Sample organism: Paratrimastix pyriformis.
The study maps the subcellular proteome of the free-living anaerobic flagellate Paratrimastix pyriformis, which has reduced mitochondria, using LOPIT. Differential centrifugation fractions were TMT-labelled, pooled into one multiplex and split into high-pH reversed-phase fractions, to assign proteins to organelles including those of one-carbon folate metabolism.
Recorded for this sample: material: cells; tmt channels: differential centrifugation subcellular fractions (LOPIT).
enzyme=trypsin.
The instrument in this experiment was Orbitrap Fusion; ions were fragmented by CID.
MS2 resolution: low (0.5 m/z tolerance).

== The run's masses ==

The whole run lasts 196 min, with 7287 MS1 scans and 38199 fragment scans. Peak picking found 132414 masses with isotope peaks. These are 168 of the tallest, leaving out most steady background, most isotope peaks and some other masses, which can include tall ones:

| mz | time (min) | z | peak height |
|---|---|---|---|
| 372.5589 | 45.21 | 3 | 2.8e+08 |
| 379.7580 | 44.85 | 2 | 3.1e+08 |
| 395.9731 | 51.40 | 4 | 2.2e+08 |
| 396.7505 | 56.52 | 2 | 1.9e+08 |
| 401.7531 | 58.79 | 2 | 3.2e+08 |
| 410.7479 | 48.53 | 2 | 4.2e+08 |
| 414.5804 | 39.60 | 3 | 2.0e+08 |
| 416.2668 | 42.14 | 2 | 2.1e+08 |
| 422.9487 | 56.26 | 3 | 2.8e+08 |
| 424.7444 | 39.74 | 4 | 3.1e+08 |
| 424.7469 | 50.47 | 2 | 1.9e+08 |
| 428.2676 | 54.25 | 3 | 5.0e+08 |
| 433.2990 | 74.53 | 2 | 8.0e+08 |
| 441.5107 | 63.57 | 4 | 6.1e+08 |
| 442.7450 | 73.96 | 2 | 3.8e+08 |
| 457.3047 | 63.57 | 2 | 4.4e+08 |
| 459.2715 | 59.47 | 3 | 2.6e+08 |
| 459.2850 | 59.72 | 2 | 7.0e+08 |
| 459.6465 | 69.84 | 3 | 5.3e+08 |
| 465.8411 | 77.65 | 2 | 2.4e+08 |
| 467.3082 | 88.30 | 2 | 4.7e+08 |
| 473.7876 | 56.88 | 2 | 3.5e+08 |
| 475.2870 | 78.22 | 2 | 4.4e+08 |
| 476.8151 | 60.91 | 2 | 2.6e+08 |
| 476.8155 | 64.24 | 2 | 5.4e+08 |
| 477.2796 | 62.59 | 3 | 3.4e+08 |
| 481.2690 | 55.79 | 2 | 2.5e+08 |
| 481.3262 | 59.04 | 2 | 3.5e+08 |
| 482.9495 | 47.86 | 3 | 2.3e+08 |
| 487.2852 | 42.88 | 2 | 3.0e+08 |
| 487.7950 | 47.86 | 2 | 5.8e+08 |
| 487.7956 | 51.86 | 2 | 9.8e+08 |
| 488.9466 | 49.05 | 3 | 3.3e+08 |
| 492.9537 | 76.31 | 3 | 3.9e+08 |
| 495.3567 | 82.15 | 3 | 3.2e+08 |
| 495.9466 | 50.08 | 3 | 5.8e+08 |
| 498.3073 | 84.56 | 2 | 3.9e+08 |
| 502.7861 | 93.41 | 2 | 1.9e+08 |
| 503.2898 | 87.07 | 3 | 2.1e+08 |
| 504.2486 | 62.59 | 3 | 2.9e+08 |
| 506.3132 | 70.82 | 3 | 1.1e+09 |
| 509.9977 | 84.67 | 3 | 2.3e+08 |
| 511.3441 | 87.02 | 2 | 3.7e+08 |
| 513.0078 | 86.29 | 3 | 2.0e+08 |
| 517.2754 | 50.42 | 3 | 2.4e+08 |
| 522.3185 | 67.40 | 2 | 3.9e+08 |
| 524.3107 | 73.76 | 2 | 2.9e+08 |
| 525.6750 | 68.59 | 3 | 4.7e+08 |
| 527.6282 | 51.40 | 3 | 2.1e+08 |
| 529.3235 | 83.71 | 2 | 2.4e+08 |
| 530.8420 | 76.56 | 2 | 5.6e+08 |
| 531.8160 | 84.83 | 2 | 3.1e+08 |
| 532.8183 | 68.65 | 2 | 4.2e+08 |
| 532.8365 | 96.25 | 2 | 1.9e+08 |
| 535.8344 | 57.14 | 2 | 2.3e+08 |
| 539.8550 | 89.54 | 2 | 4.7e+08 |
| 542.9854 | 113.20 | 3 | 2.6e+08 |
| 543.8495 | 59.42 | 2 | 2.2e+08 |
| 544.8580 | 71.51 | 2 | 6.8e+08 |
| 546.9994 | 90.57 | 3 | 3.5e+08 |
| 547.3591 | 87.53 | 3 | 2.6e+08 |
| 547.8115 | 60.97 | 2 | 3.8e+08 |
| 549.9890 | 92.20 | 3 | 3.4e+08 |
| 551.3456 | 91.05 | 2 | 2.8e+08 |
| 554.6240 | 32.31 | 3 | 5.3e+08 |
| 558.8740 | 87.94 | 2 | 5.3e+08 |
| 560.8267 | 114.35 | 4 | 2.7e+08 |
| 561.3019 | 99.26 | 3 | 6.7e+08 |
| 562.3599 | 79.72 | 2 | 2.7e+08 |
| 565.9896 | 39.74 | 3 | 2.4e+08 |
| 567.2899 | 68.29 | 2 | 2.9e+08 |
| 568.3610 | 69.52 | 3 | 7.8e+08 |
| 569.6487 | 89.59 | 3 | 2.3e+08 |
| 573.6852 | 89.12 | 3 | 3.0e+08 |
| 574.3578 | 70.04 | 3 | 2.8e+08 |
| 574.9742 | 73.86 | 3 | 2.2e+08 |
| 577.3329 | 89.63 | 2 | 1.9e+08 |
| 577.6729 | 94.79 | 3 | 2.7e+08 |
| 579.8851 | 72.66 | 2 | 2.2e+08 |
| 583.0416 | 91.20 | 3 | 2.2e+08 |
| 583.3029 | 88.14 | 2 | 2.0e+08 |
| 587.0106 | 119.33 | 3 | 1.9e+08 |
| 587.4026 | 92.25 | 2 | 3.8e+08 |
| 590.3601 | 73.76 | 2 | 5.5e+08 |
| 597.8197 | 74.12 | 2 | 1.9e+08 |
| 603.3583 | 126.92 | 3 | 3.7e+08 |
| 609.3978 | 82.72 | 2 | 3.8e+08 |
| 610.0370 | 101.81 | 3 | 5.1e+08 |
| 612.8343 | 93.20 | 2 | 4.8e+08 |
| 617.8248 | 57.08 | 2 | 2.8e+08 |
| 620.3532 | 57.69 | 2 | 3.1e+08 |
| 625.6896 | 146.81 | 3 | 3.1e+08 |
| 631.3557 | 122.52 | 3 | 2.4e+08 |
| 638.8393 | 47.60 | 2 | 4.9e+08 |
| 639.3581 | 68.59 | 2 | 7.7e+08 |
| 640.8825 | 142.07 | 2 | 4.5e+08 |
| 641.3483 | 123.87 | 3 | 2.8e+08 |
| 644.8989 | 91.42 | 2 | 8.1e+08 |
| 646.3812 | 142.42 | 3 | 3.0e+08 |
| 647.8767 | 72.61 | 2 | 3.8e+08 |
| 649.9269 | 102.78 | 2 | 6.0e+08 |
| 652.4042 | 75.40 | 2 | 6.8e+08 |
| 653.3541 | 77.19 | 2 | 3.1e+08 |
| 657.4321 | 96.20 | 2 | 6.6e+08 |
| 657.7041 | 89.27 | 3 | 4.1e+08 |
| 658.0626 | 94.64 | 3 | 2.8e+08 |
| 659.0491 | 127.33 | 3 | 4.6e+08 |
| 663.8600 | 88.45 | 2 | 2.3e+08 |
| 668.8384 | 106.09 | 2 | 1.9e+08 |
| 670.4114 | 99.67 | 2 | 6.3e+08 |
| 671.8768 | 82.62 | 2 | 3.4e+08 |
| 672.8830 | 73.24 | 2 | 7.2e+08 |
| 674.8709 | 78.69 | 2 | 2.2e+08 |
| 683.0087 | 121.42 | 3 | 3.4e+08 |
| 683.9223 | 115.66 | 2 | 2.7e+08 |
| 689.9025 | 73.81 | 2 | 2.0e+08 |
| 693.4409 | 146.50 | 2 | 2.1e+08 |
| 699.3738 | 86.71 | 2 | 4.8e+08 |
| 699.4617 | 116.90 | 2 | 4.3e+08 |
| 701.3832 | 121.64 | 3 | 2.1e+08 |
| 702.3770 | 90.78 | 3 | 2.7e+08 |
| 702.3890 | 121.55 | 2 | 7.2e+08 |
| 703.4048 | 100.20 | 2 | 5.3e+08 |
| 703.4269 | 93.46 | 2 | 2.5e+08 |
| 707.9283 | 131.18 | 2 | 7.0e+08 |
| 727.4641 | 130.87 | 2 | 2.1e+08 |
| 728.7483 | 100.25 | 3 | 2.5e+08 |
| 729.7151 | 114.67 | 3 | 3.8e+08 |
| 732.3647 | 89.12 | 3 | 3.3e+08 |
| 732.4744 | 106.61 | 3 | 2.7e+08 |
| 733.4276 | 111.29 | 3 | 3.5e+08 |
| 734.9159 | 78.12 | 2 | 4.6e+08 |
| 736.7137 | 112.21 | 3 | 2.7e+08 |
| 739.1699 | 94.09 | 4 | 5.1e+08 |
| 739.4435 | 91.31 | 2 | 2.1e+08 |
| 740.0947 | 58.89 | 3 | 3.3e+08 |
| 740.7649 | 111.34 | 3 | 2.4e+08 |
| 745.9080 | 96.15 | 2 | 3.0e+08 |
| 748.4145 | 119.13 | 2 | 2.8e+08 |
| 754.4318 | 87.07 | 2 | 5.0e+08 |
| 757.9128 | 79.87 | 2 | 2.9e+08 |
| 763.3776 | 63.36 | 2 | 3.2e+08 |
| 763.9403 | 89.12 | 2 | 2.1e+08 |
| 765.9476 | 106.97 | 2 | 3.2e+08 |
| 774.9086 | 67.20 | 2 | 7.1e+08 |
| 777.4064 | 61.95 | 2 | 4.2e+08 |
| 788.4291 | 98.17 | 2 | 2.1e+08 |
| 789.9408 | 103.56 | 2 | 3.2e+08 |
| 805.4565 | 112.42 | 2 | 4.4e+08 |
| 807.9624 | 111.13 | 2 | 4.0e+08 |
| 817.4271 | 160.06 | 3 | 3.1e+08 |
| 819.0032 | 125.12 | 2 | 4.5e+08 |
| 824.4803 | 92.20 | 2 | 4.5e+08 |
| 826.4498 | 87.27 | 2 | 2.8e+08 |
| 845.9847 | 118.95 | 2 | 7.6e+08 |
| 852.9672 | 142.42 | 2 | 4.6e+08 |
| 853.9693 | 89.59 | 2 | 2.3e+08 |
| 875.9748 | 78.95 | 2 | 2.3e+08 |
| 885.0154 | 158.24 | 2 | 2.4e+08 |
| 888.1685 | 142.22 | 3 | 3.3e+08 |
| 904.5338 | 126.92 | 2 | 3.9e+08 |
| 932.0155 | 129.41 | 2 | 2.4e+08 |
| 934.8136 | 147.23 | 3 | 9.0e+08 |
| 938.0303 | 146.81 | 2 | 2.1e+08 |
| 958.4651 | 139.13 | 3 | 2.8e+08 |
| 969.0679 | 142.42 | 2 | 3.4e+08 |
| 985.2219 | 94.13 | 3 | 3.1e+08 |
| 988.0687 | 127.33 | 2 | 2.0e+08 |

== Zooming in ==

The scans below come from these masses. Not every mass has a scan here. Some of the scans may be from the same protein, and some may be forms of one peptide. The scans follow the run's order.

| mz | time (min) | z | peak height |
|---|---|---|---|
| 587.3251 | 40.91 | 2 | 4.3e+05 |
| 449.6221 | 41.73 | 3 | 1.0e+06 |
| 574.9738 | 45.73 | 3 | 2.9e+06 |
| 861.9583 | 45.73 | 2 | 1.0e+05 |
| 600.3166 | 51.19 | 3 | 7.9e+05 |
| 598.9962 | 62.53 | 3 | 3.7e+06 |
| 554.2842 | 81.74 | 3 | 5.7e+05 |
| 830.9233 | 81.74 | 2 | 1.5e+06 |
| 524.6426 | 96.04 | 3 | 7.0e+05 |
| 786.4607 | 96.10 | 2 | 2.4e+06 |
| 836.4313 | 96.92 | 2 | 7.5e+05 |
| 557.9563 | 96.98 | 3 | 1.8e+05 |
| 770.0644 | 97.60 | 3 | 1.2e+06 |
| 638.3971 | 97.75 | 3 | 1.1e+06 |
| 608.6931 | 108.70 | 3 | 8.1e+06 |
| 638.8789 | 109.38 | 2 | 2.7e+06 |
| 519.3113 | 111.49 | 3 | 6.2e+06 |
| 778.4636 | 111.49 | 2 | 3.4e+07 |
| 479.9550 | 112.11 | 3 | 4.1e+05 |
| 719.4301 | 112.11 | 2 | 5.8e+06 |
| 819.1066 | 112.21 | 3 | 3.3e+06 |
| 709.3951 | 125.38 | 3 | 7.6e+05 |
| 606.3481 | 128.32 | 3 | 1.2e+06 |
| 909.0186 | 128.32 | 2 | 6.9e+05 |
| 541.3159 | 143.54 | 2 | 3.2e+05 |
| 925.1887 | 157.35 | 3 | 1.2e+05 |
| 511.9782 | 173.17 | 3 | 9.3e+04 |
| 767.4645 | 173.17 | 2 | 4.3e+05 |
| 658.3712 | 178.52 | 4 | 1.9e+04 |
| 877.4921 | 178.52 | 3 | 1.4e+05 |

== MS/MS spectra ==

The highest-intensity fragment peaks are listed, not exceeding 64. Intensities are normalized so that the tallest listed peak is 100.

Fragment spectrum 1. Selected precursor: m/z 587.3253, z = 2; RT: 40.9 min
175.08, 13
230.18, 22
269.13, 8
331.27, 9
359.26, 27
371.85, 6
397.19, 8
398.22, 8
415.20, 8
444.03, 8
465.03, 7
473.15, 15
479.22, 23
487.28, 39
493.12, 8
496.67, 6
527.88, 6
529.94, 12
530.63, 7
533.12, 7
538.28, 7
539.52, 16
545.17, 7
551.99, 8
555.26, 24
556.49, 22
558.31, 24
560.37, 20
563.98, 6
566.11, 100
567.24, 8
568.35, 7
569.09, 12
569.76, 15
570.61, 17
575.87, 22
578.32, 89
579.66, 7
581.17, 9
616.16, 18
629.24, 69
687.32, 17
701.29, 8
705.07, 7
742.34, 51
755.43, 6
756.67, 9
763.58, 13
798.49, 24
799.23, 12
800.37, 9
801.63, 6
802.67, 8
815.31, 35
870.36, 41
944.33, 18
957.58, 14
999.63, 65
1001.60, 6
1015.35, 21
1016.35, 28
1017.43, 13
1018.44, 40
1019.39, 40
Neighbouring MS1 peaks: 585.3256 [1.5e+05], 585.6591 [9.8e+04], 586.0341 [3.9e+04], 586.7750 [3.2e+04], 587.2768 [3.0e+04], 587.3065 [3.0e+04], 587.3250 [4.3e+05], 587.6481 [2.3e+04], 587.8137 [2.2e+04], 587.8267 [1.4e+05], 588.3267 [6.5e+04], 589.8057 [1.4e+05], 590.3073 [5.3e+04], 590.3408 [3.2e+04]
Best hit: (tmt)-EQAALQER 0.98
Peak assignments: 175.08 y1 +R, 545.17 y4 +LQE, 616.16 y5 +A, 687.32 y6 +A, 815.31 y7 +Q, 359.26 b1 +(tmt)-E, 487.28 b2 +Q, 558.31 b3 +A, 629.24 b4 +A, 742.34 b5 +L, 870.36 b6 +Q, 999.63 b7 +E, 415.20 y3-NH3, 331.27 a1, 578.32 p-H2O^2

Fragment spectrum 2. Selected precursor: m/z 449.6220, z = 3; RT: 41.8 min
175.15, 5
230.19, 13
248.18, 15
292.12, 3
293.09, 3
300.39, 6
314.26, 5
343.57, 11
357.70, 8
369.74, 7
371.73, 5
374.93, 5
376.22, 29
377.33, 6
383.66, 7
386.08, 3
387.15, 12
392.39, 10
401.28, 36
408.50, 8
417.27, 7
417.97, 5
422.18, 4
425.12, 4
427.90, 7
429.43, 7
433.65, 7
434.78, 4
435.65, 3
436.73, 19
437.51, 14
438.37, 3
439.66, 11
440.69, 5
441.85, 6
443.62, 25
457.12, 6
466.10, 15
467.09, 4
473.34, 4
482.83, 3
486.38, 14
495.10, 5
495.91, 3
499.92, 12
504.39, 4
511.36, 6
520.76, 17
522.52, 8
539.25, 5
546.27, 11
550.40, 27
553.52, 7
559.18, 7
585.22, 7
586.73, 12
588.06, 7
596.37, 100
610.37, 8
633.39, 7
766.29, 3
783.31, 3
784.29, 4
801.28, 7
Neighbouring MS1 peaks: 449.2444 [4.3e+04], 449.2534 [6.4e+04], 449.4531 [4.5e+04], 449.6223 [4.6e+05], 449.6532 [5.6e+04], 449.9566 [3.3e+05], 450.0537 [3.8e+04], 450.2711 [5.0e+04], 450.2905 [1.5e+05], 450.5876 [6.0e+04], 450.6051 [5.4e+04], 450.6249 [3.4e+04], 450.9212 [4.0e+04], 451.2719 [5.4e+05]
Best hit: (tmt)-RVAASSVAK(tmt) 0.98
Peak assignments: 376.22 y1 +K(tmt), 546.27 y3 +VA, 633.39 y4 +S, 401.28 b6^2, 486.38 b8^2 +VA, 392.39 b6-H2O^2, 443.62 p-H2O^3, 377.33 y1+i

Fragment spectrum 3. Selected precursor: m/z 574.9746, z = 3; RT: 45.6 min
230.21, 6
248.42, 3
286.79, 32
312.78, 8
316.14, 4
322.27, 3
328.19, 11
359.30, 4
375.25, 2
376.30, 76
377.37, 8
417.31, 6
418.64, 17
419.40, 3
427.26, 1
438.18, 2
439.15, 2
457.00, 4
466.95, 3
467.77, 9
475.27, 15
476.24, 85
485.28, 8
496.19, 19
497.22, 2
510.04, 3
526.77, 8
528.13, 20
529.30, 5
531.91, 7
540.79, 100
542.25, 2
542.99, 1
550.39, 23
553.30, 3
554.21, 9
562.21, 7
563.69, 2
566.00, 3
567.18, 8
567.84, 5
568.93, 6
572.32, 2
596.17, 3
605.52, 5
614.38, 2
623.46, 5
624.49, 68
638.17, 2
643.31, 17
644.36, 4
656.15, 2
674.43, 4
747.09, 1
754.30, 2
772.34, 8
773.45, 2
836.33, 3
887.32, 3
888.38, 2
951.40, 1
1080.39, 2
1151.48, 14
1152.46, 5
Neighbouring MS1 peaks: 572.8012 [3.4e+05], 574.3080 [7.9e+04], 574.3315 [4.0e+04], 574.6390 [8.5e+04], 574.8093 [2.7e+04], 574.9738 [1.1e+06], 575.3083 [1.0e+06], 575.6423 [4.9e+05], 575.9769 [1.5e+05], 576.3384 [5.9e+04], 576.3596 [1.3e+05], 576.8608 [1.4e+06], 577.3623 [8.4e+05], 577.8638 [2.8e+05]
Best hit: (tmt)-EHQPDDEAPVK(tmt) 0.99
Peak assignments: 376.30 y1 +K(tmt), 475.27 y2 +V, 572.32 y3 +P, 286.79 y3^2, 643.31 y4 +A, 322.27 y4^2, 772.34 y5 +E, 887.32 y6 +D, 550.39 y8^2 +PD, 614.38 y9^2 +Q, 496.19 b2 +(tmt)-EH, 312.78 b3^2 +Q, 836.33 b5 +PD, 418.64 b5^2, 951.40 b6 +D, 476.24 b6^2, 1080.39 b7 +E, 540.79 b7^2, 1151.48 b8 +A, 554.21 y3-H2O, 624.49 b9^2 or b3, 377.37 y1+i, 497.22 b2+i, 644.36 y4+i, 773.45 y5+i, 888.38 y6+i, 1152.46 b8+i

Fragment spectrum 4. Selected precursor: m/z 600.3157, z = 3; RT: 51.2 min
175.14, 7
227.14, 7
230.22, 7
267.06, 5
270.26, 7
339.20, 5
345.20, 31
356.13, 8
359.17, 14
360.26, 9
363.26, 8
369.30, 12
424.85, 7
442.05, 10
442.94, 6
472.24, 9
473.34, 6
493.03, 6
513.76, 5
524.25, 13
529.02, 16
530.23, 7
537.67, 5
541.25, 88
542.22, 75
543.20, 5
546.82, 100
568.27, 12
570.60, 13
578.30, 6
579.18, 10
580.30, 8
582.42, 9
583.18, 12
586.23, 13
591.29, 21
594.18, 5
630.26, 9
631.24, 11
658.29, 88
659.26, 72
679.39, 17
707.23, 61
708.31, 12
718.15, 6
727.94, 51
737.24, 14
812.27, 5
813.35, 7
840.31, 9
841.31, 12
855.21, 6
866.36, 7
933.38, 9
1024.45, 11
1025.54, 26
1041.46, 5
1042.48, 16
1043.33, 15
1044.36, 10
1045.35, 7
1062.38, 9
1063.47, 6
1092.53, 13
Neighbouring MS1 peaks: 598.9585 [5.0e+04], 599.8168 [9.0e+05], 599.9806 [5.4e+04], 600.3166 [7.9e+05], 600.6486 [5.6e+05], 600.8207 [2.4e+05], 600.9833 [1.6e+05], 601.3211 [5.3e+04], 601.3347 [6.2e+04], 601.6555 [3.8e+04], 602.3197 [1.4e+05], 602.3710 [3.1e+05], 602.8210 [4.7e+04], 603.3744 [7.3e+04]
Best hit: (tmt)-DPPPAPEEHPLQSR 0.99
Peak assignments: 175.14 y1 +R, 737.24 y6, 369.30 y6^2, 866.36 y7 +E, 1092.53 y9 +PE, 546.82 y9^2, 582.42 y10^2 +A, 631.24 y11^2 +P, 679.39 y12^2 +P, 727.94 y13^2 +P, 345.20 b1 +(tmt)-D, 442.05 b2 +P, 707.23 b5 +PPA, 933.38 b7 +PE, 1062.38 b8 +E, 583.18 y5-NH3, 424.85 y7-H2O^2, 537.67 y9-H2O^2, 591.29 b9-H2O^2, 708.31 b5+i, 1063.47 b8+i

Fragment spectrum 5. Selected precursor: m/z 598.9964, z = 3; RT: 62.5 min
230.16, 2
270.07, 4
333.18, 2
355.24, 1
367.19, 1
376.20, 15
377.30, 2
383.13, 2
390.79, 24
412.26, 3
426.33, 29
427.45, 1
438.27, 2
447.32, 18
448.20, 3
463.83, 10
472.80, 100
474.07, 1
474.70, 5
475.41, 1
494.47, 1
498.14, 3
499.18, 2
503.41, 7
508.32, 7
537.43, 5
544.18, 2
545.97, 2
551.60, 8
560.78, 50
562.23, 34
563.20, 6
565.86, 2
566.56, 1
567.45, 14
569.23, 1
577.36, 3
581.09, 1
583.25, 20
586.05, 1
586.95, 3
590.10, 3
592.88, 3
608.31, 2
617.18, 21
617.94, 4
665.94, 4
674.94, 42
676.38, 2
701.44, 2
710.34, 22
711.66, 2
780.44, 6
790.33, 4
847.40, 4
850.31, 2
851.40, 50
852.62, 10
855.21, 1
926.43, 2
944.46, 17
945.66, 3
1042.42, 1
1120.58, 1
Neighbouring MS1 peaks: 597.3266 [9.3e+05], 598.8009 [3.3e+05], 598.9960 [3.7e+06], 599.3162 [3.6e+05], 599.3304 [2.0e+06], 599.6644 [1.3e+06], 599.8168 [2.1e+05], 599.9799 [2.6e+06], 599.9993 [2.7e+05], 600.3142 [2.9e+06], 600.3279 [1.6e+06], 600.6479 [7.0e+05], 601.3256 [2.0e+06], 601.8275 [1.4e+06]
Best hit: (tmt)-HAINDAPGDLDAK(tmt) 0.99
Peak assignments: 376.20 y1 +K(tmt), 447.32 y2 +A, 562.23 y3 +D, 790.33 y5 +DL, 847.40 y6 +G, 944.46 y7 +P, 472.80 y7^2, 508.32 y8^2 +A, 780.44 b5, 390.79 b5^2, 851.40 b6 +A, 426.33 b6^2, 474.70 b7^2 +P, 503.41 b8^2 +G, 560.78 b9^2 +D, 617.18 b10^2 +L, 674.94 b11^2 +D, 710.34 b12^2 +A, 926.43 y7-H2O, 463.83 y7-H2O^2, 665.94 b11-H2O^2, 551.60 b9-H2O^2 or b3, 377.30 y1+i, 448.20 y2+i, 563.20 y3+i, 945.66 y7+i

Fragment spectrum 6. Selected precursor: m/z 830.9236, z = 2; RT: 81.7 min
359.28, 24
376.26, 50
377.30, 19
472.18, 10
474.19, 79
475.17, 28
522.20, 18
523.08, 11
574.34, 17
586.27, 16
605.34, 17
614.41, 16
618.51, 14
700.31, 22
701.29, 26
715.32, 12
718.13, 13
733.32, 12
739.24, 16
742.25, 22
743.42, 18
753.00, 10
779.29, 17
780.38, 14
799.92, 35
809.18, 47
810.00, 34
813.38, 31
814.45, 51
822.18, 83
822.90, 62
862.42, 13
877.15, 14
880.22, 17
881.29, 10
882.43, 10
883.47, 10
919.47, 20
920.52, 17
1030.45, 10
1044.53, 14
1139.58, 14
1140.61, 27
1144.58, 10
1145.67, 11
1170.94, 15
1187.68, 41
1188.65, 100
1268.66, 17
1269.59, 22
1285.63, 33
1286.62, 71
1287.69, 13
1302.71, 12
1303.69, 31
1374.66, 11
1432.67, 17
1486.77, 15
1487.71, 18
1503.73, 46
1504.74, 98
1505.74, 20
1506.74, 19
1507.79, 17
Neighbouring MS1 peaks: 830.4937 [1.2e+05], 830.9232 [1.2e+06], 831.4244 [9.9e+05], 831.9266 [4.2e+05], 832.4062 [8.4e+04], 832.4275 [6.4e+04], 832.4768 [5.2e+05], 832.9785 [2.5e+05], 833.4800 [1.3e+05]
Best hit: (tmt)-YEGYWQNDK(tmt) 0.99
Peak assignments: 376.26 y1 +K(tmt), 605.34 y3 +ND, 733.32 y4 +Q, 919.47 y5 +W, 1139.58 y7 +GY, 1268.66 y8 +E, 522.20 b2 +(tmt)-YE, 742.25 b4 +GY, 1285.63 b8, 359.28 y1-NH3, 715.32 y4-H2O, 822.18 p-H2O^2, 822.90 p-NH3^2

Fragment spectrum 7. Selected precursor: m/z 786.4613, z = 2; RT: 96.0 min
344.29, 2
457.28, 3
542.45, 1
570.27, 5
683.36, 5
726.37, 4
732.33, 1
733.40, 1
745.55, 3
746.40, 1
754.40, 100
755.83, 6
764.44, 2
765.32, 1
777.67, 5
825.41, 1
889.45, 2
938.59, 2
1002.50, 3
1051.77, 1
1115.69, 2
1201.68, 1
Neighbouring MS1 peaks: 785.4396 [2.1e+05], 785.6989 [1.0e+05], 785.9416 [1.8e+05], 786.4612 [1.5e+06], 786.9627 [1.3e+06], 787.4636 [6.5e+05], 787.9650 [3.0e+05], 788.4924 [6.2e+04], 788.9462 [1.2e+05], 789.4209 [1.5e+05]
Best hit: (tmt)-NLILVGGM(ox)GTPVR 0.99
Peak assignments: 1002.50 y10, 1115.69 y11 +I, 457.28 b2 +(tmt)-NL, 570.27 b3 +I, 683.36 b4 +L, 1201.68 b10, 754.40 a5, 777.67 p-H2O^2

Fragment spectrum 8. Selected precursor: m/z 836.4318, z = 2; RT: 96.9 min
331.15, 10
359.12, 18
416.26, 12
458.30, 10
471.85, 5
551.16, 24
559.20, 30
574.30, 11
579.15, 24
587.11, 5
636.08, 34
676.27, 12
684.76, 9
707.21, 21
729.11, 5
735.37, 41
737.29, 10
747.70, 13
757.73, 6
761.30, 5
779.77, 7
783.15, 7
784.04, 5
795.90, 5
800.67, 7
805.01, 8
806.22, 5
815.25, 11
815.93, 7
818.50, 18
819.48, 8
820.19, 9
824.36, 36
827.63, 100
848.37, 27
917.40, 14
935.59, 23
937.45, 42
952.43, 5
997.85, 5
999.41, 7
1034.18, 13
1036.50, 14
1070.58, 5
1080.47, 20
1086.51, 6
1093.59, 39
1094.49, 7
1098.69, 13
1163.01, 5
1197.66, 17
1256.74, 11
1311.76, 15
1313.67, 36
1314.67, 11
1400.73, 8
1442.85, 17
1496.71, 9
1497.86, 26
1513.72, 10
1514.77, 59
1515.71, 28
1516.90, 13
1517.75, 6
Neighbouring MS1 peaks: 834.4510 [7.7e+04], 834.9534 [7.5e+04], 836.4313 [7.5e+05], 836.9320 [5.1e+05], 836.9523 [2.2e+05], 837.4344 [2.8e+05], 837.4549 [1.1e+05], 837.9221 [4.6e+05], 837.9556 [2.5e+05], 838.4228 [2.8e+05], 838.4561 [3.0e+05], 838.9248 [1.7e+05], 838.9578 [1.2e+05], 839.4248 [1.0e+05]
Best hit: (tmt)-EGYGVLSYVNGER 0.99
Peak assignments: 574.30 y5, 737.29 y6 +Y, 824.36 y7 +S, 937.45 y8 +L, 1036.50 y9 +V, 1093.59 y10 +G, 1256.74 y11 +Y, 1313.67 y12 +G, 359.12 b1 +(tmt)-E, 416.26 b2 +G, 579.15 b3 +Y, 636.08 b4 +G, 735.37 b5 +V, 848.37 b6 +L, 935.59 b7 +S, 1098.69 b8 +Y, 1197.66 b9 +V, 1311.76 b10 +N, 1497.86 b12 +GE, 458.30 y4-NH3, 917.40 b7-H2O, 1080.47 b8-H2O, 331.15 a1, 551.16 a3, 1070.58 a8, 827.63 p-H2O^2, 1094.49 y10+i, 1314.67 y12+i

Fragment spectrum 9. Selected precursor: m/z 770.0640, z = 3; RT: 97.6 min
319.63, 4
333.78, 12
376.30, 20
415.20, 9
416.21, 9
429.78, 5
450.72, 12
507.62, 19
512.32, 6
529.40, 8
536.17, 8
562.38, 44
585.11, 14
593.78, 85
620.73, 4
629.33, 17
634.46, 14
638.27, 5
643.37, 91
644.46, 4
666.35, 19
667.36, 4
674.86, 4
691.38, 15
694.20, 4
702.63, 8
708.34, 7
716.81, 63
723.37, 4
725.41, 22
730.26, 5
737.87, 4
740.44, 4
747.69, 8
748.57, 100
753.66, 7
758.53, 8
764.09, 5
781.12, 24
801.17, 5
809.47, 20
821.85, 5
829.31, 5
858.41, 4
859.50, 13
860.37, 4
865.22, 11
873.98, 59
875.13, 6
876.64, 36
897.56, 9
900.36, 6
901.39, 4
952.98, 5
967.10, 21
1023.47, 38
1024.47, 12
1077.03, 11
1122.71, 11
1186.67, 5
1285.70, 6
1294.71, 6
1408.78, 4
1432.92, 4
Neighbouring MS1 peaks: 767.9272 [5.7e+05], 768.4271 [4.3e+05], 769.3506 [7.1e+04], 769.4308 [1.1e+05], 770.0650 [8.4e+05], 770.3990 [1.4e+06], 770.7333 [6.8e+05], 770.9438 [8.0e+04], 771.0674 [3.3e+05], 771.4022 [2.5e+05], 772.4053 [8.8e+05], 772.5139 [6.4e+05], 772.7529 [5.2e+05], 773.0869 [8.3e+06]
Best hit: (tmt)-GELHYANGDVFQGEWK(tmt) 0.99
Peak assignments: 376.30 y1 +K(tmt), 562.38 y2 +W, 691.38 y3 +E, 748.57 y4 +G, 876.64 y5 +Q, 1023.47 y6 +F, 1122.71 y7 +V, 1294.71 y9 +GD, 1408.78 y10 +N, 740.44 y11^2 +A, 821.85 y12^2 +Y, 674.86 y15^3 +ELH, 416.21 b2 +(tmt)-GE, 529.40 b3 +L, 666.35 b4 +H, 333.78 b4^2, 829.31 b5 +Y, 415.20 b5^2, 900.36 b6 +A, 450.72 b6^2, 507.62 b7^2 +N, 536.17 b8^2 +G, 1186.67 b9 +D, 593.78 b9^2, 1285.70 b10 +V, 643.37 b10^2, 1432.92 b11 +F, 716.81 b11^2, 781.12 b12^2 +Q, 809.47 b13^2 +G, 873.98 b14^2 +E, 967.10 b15^2 +W, 858.41 y5-H2O, 859.50 y5-NH3, 634.46 b10-H2O^2, 865.22 b14-H2O^2, 667.36 b4+i, 860.37 y5-NH3+i, 901.39 b6+i, 1024.47 y6+i

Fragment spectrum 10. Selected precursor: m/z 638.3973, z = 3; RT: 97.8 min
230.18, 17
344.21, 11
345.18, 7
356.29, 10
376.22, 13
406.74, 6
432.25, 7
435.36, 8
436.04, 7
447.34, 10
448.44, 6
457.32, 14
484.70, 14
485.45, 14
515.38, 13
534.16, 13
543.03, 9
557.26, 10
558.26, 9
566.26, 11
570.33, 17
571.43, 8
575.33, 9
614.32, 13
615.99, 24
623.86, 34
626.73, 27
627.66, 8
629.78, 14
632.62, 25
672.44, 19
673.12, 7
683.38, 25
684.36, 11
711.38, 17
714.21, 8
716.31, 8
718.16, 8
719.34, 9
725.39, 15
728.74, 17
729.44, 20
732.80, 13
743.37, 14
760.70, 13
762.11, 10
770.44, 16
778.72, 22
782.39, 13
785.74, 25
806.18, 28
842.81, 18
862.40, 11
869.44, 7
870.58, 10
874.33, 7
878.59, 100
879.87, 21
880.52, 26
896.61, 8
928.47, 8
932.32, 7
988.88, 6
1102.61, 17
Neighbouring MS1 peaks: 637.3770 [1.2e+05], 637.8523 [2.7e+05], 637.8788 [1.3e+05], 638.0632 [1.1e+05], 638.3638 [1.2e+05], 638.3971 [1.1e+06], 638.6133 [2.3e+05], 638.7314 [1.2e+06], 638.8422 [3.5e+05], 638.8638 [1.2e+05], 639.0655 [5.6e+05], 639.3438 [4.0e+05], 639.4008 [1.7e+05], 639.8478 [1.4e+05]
Compared with scan 7, this peptide measures about 341.26 Da heavier. Recurring here: scan 7's b2, b3 and b4.
Best hit: (tmt)-NLILVGGMGTPVRK(tmt) 0.99
Peak assignments: 376.22 y1 +K(tmt), 566.26 y9^2, 615.99 y10^2 +V, 672.44 y11^2 +L, 729.44 y12^2 +I, 785.74 y13^2 +L, 344.21 b1 +(tmt)-N, 457.32 b2 +L, 570.33 b3 +I, 683.38 b4 +L, 782.39 b5 +V, 896.61 b7 +GG, 543.03 b9^2 +MG, 515.38 y2-NH3, 614.32 y3-NH3, 711.38 y4-NH3, 869.44 y6-NH3, 878.59 b7-H2O, 632.62 p-H2O^3, 571.43 b3+i, 684.36 b4+i

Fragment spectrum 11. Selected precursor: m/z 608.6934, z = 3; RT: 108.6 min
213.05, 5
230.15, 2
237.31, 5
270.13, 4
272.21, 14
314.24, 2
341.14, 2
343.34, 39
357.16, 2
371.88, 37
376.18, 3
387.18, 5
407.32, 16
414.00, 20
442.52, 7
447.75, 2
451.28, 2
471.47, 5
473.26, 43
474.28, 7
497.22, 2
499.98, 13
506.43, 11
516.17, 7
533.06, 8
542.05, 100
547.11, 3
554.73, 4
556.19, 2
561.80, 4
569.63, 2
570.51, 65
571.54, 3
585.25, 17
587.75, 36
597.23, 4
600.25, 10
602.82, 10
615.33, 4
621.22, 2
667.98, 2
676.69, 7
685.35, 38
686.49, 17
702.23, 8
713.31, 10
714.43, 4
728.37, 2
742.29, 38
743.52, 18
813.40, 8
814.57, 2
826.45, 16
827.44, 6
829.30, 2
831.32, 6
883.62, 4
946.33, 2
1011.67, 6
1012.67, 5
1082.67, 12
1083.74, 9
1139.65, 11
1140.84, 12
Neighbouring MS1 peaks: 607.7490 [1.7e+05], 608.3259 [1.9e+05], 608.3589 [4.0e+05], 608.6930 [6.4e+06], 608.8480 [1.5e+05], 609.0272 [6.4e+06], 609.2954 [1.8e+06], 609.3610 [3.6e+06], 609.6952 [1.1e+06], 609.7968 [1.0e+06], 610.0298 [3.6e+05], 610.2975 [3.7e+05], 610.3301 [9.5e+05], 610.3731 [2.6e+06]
Best hit: unknown

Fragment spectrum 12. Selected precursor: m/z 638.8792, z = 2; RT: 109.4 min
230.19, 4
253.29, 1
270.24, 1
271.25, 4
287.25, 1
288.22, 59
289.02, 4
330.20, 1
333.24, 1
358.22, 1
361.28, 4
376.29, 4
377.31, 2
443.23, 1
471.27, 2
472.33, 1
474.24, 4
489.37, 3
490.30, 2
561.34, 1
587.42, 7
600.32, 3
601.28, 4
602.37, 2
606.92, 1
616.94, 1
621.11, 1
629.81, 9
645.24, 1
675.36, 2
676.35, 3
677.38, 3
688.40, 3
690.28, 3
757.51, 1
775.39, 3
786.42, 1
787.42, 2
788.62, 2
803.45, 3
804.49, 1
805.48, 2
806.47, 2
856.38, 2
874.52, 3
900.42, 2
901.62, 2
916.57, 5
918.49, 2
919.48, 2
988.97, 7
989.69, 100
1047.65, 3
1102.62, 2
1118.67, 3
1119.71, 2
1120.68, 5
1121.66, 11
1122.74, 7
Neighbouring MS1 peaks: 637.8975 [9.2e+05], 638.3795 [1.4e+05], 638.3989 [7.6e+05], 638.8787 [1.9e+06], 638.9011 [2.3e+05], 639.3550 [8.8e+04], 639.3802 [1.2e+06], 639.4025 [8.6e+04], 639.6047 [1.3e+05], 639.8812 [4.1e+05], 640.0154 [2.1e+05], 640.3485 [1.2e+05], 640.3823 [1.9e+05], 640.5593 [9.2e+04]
Best hit: (tmt)-MLITSVDLR 0.99
Peak assignments: 288.22 y2 +LR, 803.45 y7, 916.57 y8 +L, 361.28 b1 +(tmt)-M, 474.24 b2 +L, 587.42 b3 +I, 688.40 b4 +T, 775.39 b5 +S, 874.52 b6 +V, 989.69 b7 +D, 1102.62 b8 +L, 271.25 y2-NH3, 629.81 p-H2O^2, 804.49 y7+i

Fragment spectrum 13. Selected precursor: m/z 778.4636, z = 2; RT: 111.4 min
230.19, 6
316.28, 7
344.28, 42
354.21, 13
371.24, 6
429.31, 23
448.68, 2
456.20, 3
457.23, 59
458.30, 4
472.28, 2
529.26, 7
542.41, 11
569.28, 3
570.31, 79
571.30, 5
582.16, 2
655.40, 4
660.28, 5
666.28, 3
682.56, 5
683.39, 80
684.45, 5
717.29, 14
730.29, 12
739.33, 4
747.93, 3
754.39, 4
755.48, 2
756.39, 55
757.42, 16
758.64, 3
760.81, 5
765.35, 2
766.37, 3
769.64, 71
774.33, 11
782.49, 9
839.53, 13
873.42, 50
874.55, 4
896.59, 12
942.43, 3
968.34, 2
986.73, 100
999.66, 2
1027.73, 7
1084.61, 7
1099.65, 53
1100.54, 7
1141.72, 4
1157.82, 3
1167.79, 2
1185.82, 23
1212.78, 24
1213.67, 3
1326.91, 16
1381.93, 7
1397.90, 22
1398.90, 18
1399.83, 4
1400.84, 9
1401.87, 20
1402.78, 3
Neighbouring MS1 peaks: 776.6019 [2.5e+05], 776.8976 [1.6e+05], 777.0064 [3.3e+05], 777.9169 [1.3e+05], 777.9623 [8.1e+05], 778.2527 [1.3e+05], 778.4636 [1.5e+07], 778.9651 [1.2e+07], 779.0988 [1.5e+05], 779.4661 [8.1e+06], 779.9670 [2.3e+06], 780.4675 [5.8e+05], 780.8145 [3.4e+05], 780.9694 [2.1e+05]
Against scan 7, the neutral mass is about 16.00 Da lighter. Recurring here: that scan's b2, b3 and b4. Moved by the same mass: scan 7's b10 to 1185.82, y10 to 986.73, y11 to 1099.65.
Best hit: (tmt)-NLILVGGMGTPVR 0.99
Peak assignments: 371.24 y3 +PVR, 472.28 y4 +T, 529.26 y5 +G, 660.28 y6 +M, 717.29 y7 +G, 774.33 y8 +G, 873.42 y9 +V, 986.73 y10 +L, 1099.65 y11 +I, 1212.78 y12 +L, 344.28 b1 +(tmt)-N, 457.23 b2 +L, 570.31 b3 +I, 683.39 b4 +L, 782.49 b5 +V, 839.53 b6 +G, 896.59 b7 +G, 1027.73 b8 +M, 1084.61 b9 +G, 1185.82 b10 +T, 1381.93 b12 +PV, 354.21 y3-NH3, 666.28 b4-NH3, 765.35 b5-NH3, 1167.79 b10-H2O, 316.28 a1, 429.31 a2, 542.41 a3, 655.40 a4, 999.66 a8, 769.64 p-H2O^2, 458.30 b2+i, 571.30 b3+i, 684.45 b4+i, 874.55 y9+i, 1100.54 y11+i, 1213.67 y12+i

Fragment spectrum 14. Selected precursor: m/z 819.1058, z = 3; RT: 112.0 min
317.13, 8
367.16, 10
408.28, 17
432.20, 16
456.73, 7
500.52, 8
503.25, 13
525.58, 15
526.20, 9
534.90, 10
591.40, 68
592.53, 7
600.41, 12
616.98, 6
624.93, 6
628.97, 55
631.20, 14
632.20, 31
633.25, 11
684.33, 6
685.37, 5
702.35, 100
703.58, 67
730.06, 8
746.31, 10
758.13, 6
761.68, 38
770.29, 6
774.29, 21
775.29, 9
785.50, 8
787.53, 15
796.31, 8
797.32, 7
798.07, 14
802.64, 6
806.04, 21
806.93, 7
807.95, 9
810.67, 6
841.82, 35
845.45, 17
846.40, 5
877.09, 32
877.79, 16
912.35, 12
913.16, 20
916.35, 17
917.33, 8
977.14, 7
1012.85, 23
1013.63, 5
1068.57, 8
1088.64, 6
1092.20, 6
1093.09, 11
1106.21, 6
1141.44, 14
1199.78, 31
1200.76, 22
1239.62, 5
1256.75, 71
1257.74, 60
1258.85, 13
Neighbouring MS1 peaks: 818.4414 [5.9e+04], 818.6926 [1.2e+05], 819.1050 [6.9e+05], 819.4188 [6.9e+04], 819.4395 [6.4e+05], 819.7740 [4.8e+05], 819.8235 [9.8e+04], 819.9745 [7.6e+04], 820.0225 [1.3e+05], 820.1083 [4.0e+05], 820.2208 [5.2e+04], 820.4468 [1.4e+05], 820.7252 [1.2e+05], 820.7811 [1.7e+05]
Best hit: (tmt)-SAATAALPSSIPATAAAAAEADAAR 0.99
Peak assignments: 432.20 y4, 503.25 y5 +A, 632.20 y6 +E, 774.29 y8 +AA, 845.45 y9 +A, 916.35 y10 +A, 1088.64 y12 +TA, 1256.75 y14 +PA, 628.97 y14^2, 877.79 y19^2, 913.16 y20^2 +A, 631.20 b5, 702.35 b6 +A, 1199.78 b11, 770.29 b15^2, 806.04 b16^2 +A, 841.82 b17^2 +A, 877.09 b18^2 +A, 977.14 b20^2 +AE, 1012.85 b21^2 +A, 1239.62 y14-NH3, 1068.57 b10-H2O, 761.68 b15-H2O^2, 787.53 a7, 912.35 b8 or b19^2, 1141.44 b24^2 or y13-H2O, 633.25 y6+i, 775.29 y8+i, 846.40 y9+i, 917.33 y10+i, 1200.76 b11+i, 1257.74 y14+i

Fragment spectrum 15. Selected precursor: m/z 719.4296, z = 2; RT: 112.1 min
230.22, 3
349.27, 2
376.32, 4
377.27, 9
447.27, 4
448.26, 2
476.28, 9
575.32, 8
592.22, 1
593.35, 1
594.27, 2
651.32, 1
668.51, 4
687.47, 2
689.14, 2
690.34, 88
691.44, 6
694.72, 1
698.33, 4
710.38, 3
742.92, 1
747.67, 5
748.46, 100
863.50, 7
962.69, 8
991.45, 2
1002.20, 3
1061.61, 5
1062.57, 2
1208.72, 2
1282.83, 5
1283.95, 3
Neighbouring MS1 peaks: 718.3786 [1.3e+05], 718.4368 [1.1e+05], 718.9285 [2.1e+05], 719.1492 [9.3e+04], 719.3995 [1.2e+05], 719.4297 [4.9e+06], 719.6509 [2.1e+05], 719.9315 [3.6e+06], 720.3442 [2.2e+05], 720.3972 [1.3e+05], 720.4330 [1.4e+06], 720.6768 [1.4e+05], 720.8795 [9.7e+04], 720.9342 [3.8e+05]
Best hit: (tmt)-FVVDPGFAK(tmt) 0.99
Peak assignments: 376.32 y1 +K(tmt), 447.27 y2 +A, 594.27 y3 +F, 748.46 y5 +PG, 863.50 y6 +D, 962.69 y7 +V, 1061.61 y8 +V, 377.27 b1 +(tmt)-F, 476.28 b2 +V, 575.32 b3 +V, 690.34 b4 +D, 991.45 b7 +PGF, 1062.57 b8 +A, 349.27 a1, 710.38 p-H2O^2, 691.44 b4+i

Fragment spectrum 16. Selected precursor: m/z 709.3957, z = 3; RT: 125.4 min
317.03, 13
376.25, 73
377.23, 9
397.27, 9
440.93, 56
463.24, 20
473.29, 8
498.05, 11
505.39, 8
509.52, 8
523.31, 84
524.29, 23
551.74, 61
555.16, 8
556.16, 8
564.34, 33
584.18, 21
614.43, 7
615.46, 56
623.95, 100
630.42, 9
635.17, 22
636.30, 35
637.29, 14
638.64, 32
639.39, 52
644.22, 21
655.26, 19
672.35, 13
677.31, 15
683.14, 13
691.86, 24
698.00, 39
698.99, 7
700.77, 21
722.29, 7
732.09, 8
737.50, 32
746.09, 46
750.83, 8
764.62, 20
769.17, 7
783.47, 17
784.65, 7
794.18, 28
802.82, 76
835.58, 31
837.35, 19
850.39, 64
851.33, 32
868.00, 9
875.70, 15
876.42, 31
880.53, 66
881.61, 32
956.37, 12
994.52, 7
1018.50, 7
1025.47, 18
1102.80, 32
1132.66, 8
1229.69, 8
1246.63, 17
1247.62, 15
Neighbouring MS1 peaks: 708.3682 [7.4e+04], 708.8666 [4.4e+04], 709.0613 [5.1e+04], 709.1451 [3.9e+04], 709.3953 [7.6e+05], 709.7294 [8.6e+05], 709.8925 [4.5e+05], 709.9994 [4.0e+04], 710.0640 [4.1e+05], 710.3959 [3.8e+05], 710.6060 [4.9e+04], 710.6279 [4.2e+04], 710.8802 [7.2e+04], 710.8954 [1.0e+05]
Best hit: (tmt)-EYLSQPANNPFLFK(tmt) 0.99
Peak assignments: 376.25 y1 +K(tmt), 523.31 y2 +F, 636.30 y3 +L, 783.47 y4 +F, 880.53 y5 +P, 440.93 y5^2, 994.52 y6 +N, 498.05 y6^2, 638.64 y9^2 +PAN, 722.29 b4, 850.39 b5 +Q, 1018.50 b7 +PA, 1132.66 b8 +N, 1246.63 b9 +N, 623.95 b9^2, 672.35 b10^2 +P, 746.09 b11^2 +F, 876.42 b13^2 +LF, 505.39 y2-H2O, 802.82 y12^2 or b12^2, 377.23 y1+i, 524.29 y2+i, 637.29 y3+i, 784.65 y4+i, 851.33 b5+i, 881.61 y5+i, 1247.62 b9+i

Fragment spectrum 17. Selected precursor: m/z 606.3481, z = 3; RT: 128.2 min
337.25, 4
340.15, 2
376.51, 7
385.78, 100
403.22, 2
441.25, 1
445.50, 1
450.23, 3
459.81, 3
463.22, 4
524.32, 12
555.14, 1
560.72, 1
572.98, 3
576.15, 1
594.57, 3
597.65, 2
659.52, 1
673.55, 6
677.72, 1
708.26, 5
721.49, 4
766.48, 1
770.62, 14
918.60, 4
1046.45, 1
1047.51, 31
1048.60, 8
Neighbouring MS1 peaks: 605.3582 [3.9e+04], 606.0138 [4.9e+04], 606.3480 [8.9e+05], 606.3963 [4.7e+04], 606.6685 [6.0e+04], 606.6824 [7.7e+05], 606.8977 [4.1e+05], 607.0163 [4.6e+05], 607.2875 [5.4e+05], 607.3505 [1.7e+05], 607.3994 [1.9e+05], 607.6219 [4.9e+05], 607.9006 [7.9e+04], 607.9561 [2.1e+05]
Best hit: (tmt)-MAEFPLEPPLSK(tmt) 0.99
Peak assignments: 463.22 y2 +SK(tmt), 673.55 y4 +PL, 337.25 y4^2, 770.62 y5 +P, 385.78 y5^2, 450.23 y6^2 +E, 708.26 b4, 918.60 b6 +PL, 459.81 b6^2, 1047.51 b7 +E, 524.32 b7^2, 572.98 b8^2 +P, 721.49 b11^2 +PLS, 1048.60 b7+i

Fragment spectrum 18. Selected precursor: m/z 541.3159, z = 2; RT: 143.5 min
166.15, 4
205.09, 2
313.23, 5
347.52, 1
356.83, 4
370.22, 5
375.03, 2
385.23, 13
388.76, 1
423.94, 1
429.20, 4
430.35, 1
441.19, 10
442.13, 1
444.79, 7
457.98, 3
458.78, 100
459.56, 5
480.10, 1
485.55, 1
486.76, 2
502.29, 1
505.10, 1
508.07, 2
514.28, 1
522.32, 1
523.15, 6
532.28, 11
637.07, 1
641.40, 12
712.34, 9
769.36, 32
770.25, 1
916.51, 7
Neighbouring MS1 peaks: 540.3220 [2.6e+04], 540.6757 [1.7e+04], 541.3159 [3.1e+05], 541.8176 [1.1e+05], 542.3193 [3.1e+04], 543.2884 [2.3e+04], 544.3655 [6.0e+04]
Best hit: (tmt)-QAIVAGFF 0.99
Peak assignments: 166.15 y1 +F, 313.23 y2 +F, 370.22 y3 +G, 441.19 y4 +A, 429.20 b2 +(tmt)-QA, 641.40 b4 +IV, 712.34 b5 +A, 769.36 b6 +G, 916.51 b7 +F, 532.28 p-H2O^2, 430.35 b2+i, 442.13 y4+i, 770.25 b6+i

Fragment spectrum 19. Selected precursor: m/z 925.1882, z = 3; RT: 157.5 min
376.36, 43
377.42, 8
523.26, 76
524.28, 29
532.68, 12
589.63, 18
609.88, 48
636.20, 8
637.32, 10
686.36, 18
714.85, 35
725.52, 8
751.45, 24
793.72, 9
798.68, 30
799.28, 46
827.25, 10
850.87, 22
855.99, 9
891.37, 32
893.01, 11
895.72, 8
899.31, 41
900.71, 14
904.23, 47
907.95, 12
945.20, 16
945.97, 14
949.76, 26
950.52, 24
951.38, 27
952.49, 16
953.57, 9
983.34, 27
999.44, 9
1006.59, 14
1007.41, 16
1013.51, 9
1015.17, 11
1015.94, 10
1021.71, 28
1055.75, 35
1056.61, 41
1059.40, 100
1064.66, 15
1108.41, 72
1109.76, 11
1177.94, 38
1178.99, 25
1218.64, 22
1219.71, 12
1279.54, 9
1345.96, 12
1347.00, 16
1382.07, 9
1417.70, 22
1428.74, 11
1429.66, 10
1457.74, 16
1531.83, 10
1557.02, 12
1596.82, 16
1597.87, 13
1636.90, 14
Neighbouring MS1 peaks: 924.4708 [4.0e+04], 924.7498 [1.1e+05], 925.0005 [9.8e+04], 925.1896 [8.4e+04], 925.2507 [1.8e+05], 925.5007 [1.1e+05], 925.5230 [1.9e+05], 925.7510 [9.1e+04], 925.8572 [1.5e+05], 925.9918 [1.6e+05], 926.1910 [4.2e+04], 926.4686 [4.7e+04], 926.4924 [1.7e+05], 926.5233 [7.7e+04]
Best hit: (tmt)-LLMVPPALLPAPLPPSSSTSGQQSR 0.90
Peak assignments: 1218.64 y12, 609.88 y12^2, 1428.74 y14 +PL, 714.85 y14^2, 1596.82 y16 +PA, 799.28 y16^2, 686.36 b4, 1064.66 b8, 1177.94 b9 +L, 1345.96 b11 +PA, 827.25 b14^2 +PLP, 1056.61 b19^2, 1006.59 y10-H2O or b18^2, 1178.99 b9+i, 1219.71 y12+i, 1429.66 y14+i, 1597.87 y16+i

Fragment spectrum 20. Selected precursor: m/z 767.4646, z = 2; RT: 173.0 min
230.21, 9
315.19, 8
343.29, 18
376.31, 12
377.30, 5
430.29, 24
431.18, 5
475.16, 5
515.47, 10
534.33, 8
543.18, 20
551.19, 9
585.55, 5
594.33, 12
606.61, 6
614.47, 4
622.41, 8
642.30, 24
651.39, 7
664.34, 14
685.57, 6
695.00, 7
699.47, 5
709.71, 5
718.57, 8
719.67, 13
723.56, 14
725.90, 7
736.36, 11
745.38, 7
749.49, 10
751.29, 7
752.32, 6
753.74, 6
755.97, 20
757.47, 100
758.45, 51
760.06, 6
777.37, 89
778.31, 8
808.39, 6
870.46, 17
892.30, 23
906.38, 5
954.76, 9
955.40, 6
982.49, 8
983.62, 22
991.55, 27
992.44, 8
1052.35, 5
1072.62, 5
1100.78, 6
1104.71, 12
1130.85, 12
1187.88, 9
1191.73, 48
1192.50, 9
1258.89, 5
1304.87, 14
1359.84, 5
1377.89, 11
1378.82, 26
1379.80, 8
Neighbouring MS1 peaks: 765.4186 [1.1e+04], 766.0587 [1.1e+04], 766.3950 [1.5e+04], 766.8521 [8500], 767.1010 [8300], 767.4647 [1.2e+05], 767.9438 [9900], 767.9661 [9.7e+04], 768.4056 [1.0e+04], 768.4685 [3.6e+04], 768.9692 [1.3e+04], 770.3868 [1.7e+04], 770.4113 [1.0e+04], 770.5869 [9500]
Best hit: (tmt)-LSLVDLLFGATR 0.99
Peak assignments: 551.19 y5, 664.34 y6 +L, 777.37 y7 +L, 892.30 y8 +D, 991.55 y9 +V, 1104.71 y10 +L, 1191.73 y11 +S, 343.29 b1 +(tmt)-L, 430.29 b2 +S, 543.18 b3 +L, 642.30 b4 +V, 757.47 b5 +D, 870.46 b6 +L, 983.62 b7 +L, 1130.85 b8 +F, 1187.88 b9 +G, 1258.89 b10 +A, 1359.84 b11 +T, 534.33 y5-NH3, 315.19 a1, 515.47 a3, 614.47 a4, 431.18 b2+i, 778.31 y7+i, 992.44 y9+i

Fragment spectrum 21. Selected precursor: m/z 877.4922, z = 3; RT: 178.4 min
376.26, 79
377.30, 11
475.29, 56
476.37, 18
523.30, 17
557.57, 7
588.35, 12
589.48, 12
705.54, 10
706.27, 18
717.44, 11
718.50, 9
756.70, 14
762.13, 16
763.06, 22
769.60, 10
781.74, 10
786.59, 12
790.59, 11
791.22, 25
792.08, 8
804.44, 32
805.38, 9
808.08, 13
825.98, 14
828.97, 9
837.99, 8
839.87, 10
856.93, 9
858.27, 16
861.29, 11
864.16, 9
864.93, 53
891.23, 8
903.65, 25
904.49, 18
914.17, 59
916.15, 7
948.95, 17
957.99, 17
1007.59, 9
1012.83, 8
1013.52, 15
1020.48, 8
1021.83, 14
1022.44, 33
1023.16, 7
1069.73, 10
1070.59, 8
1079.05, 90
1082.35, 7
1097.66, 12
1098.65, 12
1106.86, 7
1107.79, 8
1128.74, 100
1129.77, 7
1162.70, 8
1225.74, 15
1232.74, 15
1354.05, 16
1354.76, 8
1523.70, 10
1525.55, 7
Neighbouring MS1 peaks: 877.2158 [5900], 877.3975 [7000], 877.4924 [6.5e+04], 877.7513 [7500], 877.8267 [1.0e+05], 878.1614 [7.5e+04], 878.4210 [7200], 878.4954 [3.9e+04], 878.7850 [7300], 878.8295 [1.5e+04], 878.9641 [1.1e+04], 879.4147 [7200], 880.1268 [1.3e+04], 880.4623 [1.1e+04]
Best hit: (tmt)-FSSFQGTLQQGLGFVSELVK(tmt) 0.99
Peak assignments: 376.26 y1 +K(tmt), 475.29 y2 +V, 588.35 y3 +L, 717.44 y4 +E, 804.44 y5 +S, 903.65 y6 +V, 1107.79 y8 +GF, 1097.66 b8, 1225.74 b9 +Q, 706.27 b11^2 +QG, 1523.70 b12 +L, 791.22 b13^2 +G, 864.93 b14^2 +F, 914.17 b15^2 +V, 1022.44 b17^2 +SE, 1079.05 b18^2 +L, 786.59 y5-H2O, 523.30 a3, 957.99 b16^2 or y16-H2O^2, 1069.73 b18-H2O^2 or a8, 476.37 y2+i, 805.38 y5+i, 904.49 y6+i

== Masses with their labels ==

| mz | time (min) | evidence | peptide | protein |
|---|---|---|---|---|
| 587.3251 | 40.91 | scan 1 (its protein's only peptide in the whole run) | (tmt)-EQAALQER | Acidic fibroblast growth factor intracellular-binding protein (A0ABQ8USI7) (rests on one peptide) |
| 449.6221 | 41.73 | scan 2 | (tmt)-RVAASSVAK(tmt) | RNA helicase (A0ABQ8UV61) |
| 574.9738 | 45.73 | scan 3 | (tmt)-EHQPDDEAPVK(tmt) | RNA helicase (A0ABQ8UV61) |
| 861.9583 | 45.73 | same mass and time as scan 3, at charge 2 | (tmt)-EHQPDDEAPVK(tmt) | RNA helicase (A0ABQ8UV61) |
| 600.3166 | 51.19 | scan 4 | (tmt)-DPPPAPEEHPLQSR | Ectonucleoside triphosphate diphosphohydrolase 1 (A0ABQ8UH14) |
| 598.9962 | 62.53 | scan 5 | (tmt)-HAINDAPGDLDAK(tmt) | Thiol-disulfide oxidoreductase ResA (A0ABQ8UVF7) |
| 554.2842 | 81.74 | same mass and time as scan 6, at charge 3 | (tmt)-YEGYWQNDK(tmt) | Phosphatidylinositol-4-phosphate 5-kinase (A0ABQ8U762) |
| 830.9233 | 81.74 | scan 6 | (tmt)-YEGYWQNDK(tmt) | Phosphatidylinositol-4-phosphate 5-kinase (A0ABQ8U762) |
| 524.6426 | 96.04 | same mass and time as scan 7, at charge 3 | (tmt)-NLILVGGM(ox)GTPVR | Uncharacterized protein (A0ABQ8UHC5) |
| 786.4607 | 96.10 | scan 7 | (tmt)-NLILVGGM(ox)GTPVR | Uncharacterized protein (A0ABQ8UHC5) |
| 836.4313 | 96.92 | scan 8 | (tmt)-EGYGVLSYVNGER | Phosphatidylinositol-4-phosphate 5-kinase (A0ABQ8U762) |
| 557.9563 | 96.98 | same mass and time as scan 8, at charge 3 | (tmt)-EGYGVLSYVNGER | Phosphatidylinositol-4-phosphate 5-kinase (A0ABQ8U762) |
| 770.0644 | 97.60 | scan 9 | (tmt)-GELHYANGDVFQGEWK(tmt) | Phosphatidylinositol-4-phosphate 5-kinase (A0ABQ8U762) |
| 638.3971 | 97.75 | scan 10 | (tmt)-NLILVGGMGTPVRK(tmt) | Uncharacterized protein (A0ABQ8UHC5) |
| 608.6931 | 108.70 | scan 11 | unlabelled | - |
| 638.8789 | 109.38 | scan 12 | (tmt)-MLITSVDLR | RNA helicase (A0ABQ8UV61) |
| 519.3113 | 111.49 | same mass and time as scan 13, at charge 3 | (tmt)-NLILVGGMGTPVR | Uncharacterized protein (A0ABQ8UHC5) |
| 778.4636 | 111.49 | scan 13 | (tmt)-NLILVGGMGTPVR | Uncharacterized protein (A0ABQ8UHC5) |
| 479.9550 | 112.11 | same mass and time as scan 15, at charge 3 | (tmt)-FVVDPGFAK(tmt) | RNA helicase (A0ABQ8UV61) |
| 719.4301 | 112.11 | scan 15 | (tmt)-FVVDPGFAK(tmt) | RNA helicase (A0ABQ8UV61) |
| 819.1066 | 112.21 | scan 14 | (tmt)-SAATAALPSSIPATAAAAAEADAAR | RNA helicase (A0ABQ8UV61) |
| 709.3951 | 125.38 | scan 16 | (tmt)-EYLSQPANNPFLFK(tmt) | Ectonucleoside triphosphate diphosphohydrolase 1 (A0ABQ8UH14) |
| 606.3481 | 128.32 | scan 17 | (tmt)-MAEFPLEPPLSK(tmt) | RNA helicase (A0ABQ8UV61) |
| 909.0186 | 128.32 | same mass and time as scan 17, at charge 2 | (tmt)-MAEFPLEPPLSK(tmt) | RNA helicase (A0ABQ8UV61) |
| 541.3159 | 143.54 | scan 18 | (tmt)-QAIVAGFF | RNA helicase (A0ABQ8UV61) |
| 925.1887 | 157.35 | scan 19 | (tmt)-LLMVPPALLPAPLPPSSSTSGQQSR | F-box domain-containing protein (A0ABQ8UFX7) |
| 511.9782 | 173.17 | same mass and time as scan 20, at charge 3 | (tmt)-LSLVDLLFGATR | F-box domain-containing protein (A0ABQ8UFX7) |
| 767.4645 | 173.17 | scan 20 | (tmt)-LSLVDLLFGATR | F-box domain-containing protein (A0ABQ8UFX7) |
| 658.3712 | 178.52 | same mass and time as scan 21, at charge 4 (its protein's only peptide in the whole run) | (tmt)-FSSFQGTLQQGLGFVSELVK(tmt) | Uncharacterized protein (A0ABQ8U9G1) (rests on one peptide) |
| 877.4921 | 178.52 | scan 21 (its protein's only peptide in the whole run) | (tmt)-FSSFQGTLQQGLGFVSELVK(tmt) | Uncharacterized protein (A0ABQ8U9G1) (rests on one peptide) |

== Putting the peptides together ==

- Scans 2, 3, 12, 14, 15, 17 and 18: 7 peptides of RNA helicase (PAPYR_216, A0ABQ8UV61). These scans cover residues 92-116, 182-192, 530-538, 790-798, 917-937 and 1042-1049 of its 1149 residues.
- Scans 4 and 16: 2 peptides of Ectonucleoside triphosphate diphosphohydrolase 1 (PAPYR_5745, A0ABQ8UH14). These scans cover residues 138-151 and 290-303 of its 572 residues.
- Scans 6, 8 and 9: 3 peptides of Phosphatidylinositol-4-phosphate 5-kinase (PAPYR_9954, A0ABQ8U762). These scans cover residues 202-214, 257-272 and 290-298 of its 953 residues.
- Scans 7, 10 and 13: 2 peptides of Uncharacterized protein (PAPYR_6508, A0ABQ8UHC5). These scans cover residues 196-209 of its 456 residues.
- Scans 19 and 20: 2 peptides of F-box domain-containing protein (PAPYR_6112, A0ABQ8UFX7). These scans cover residues 237-261 and 322-333 of its 630 residues.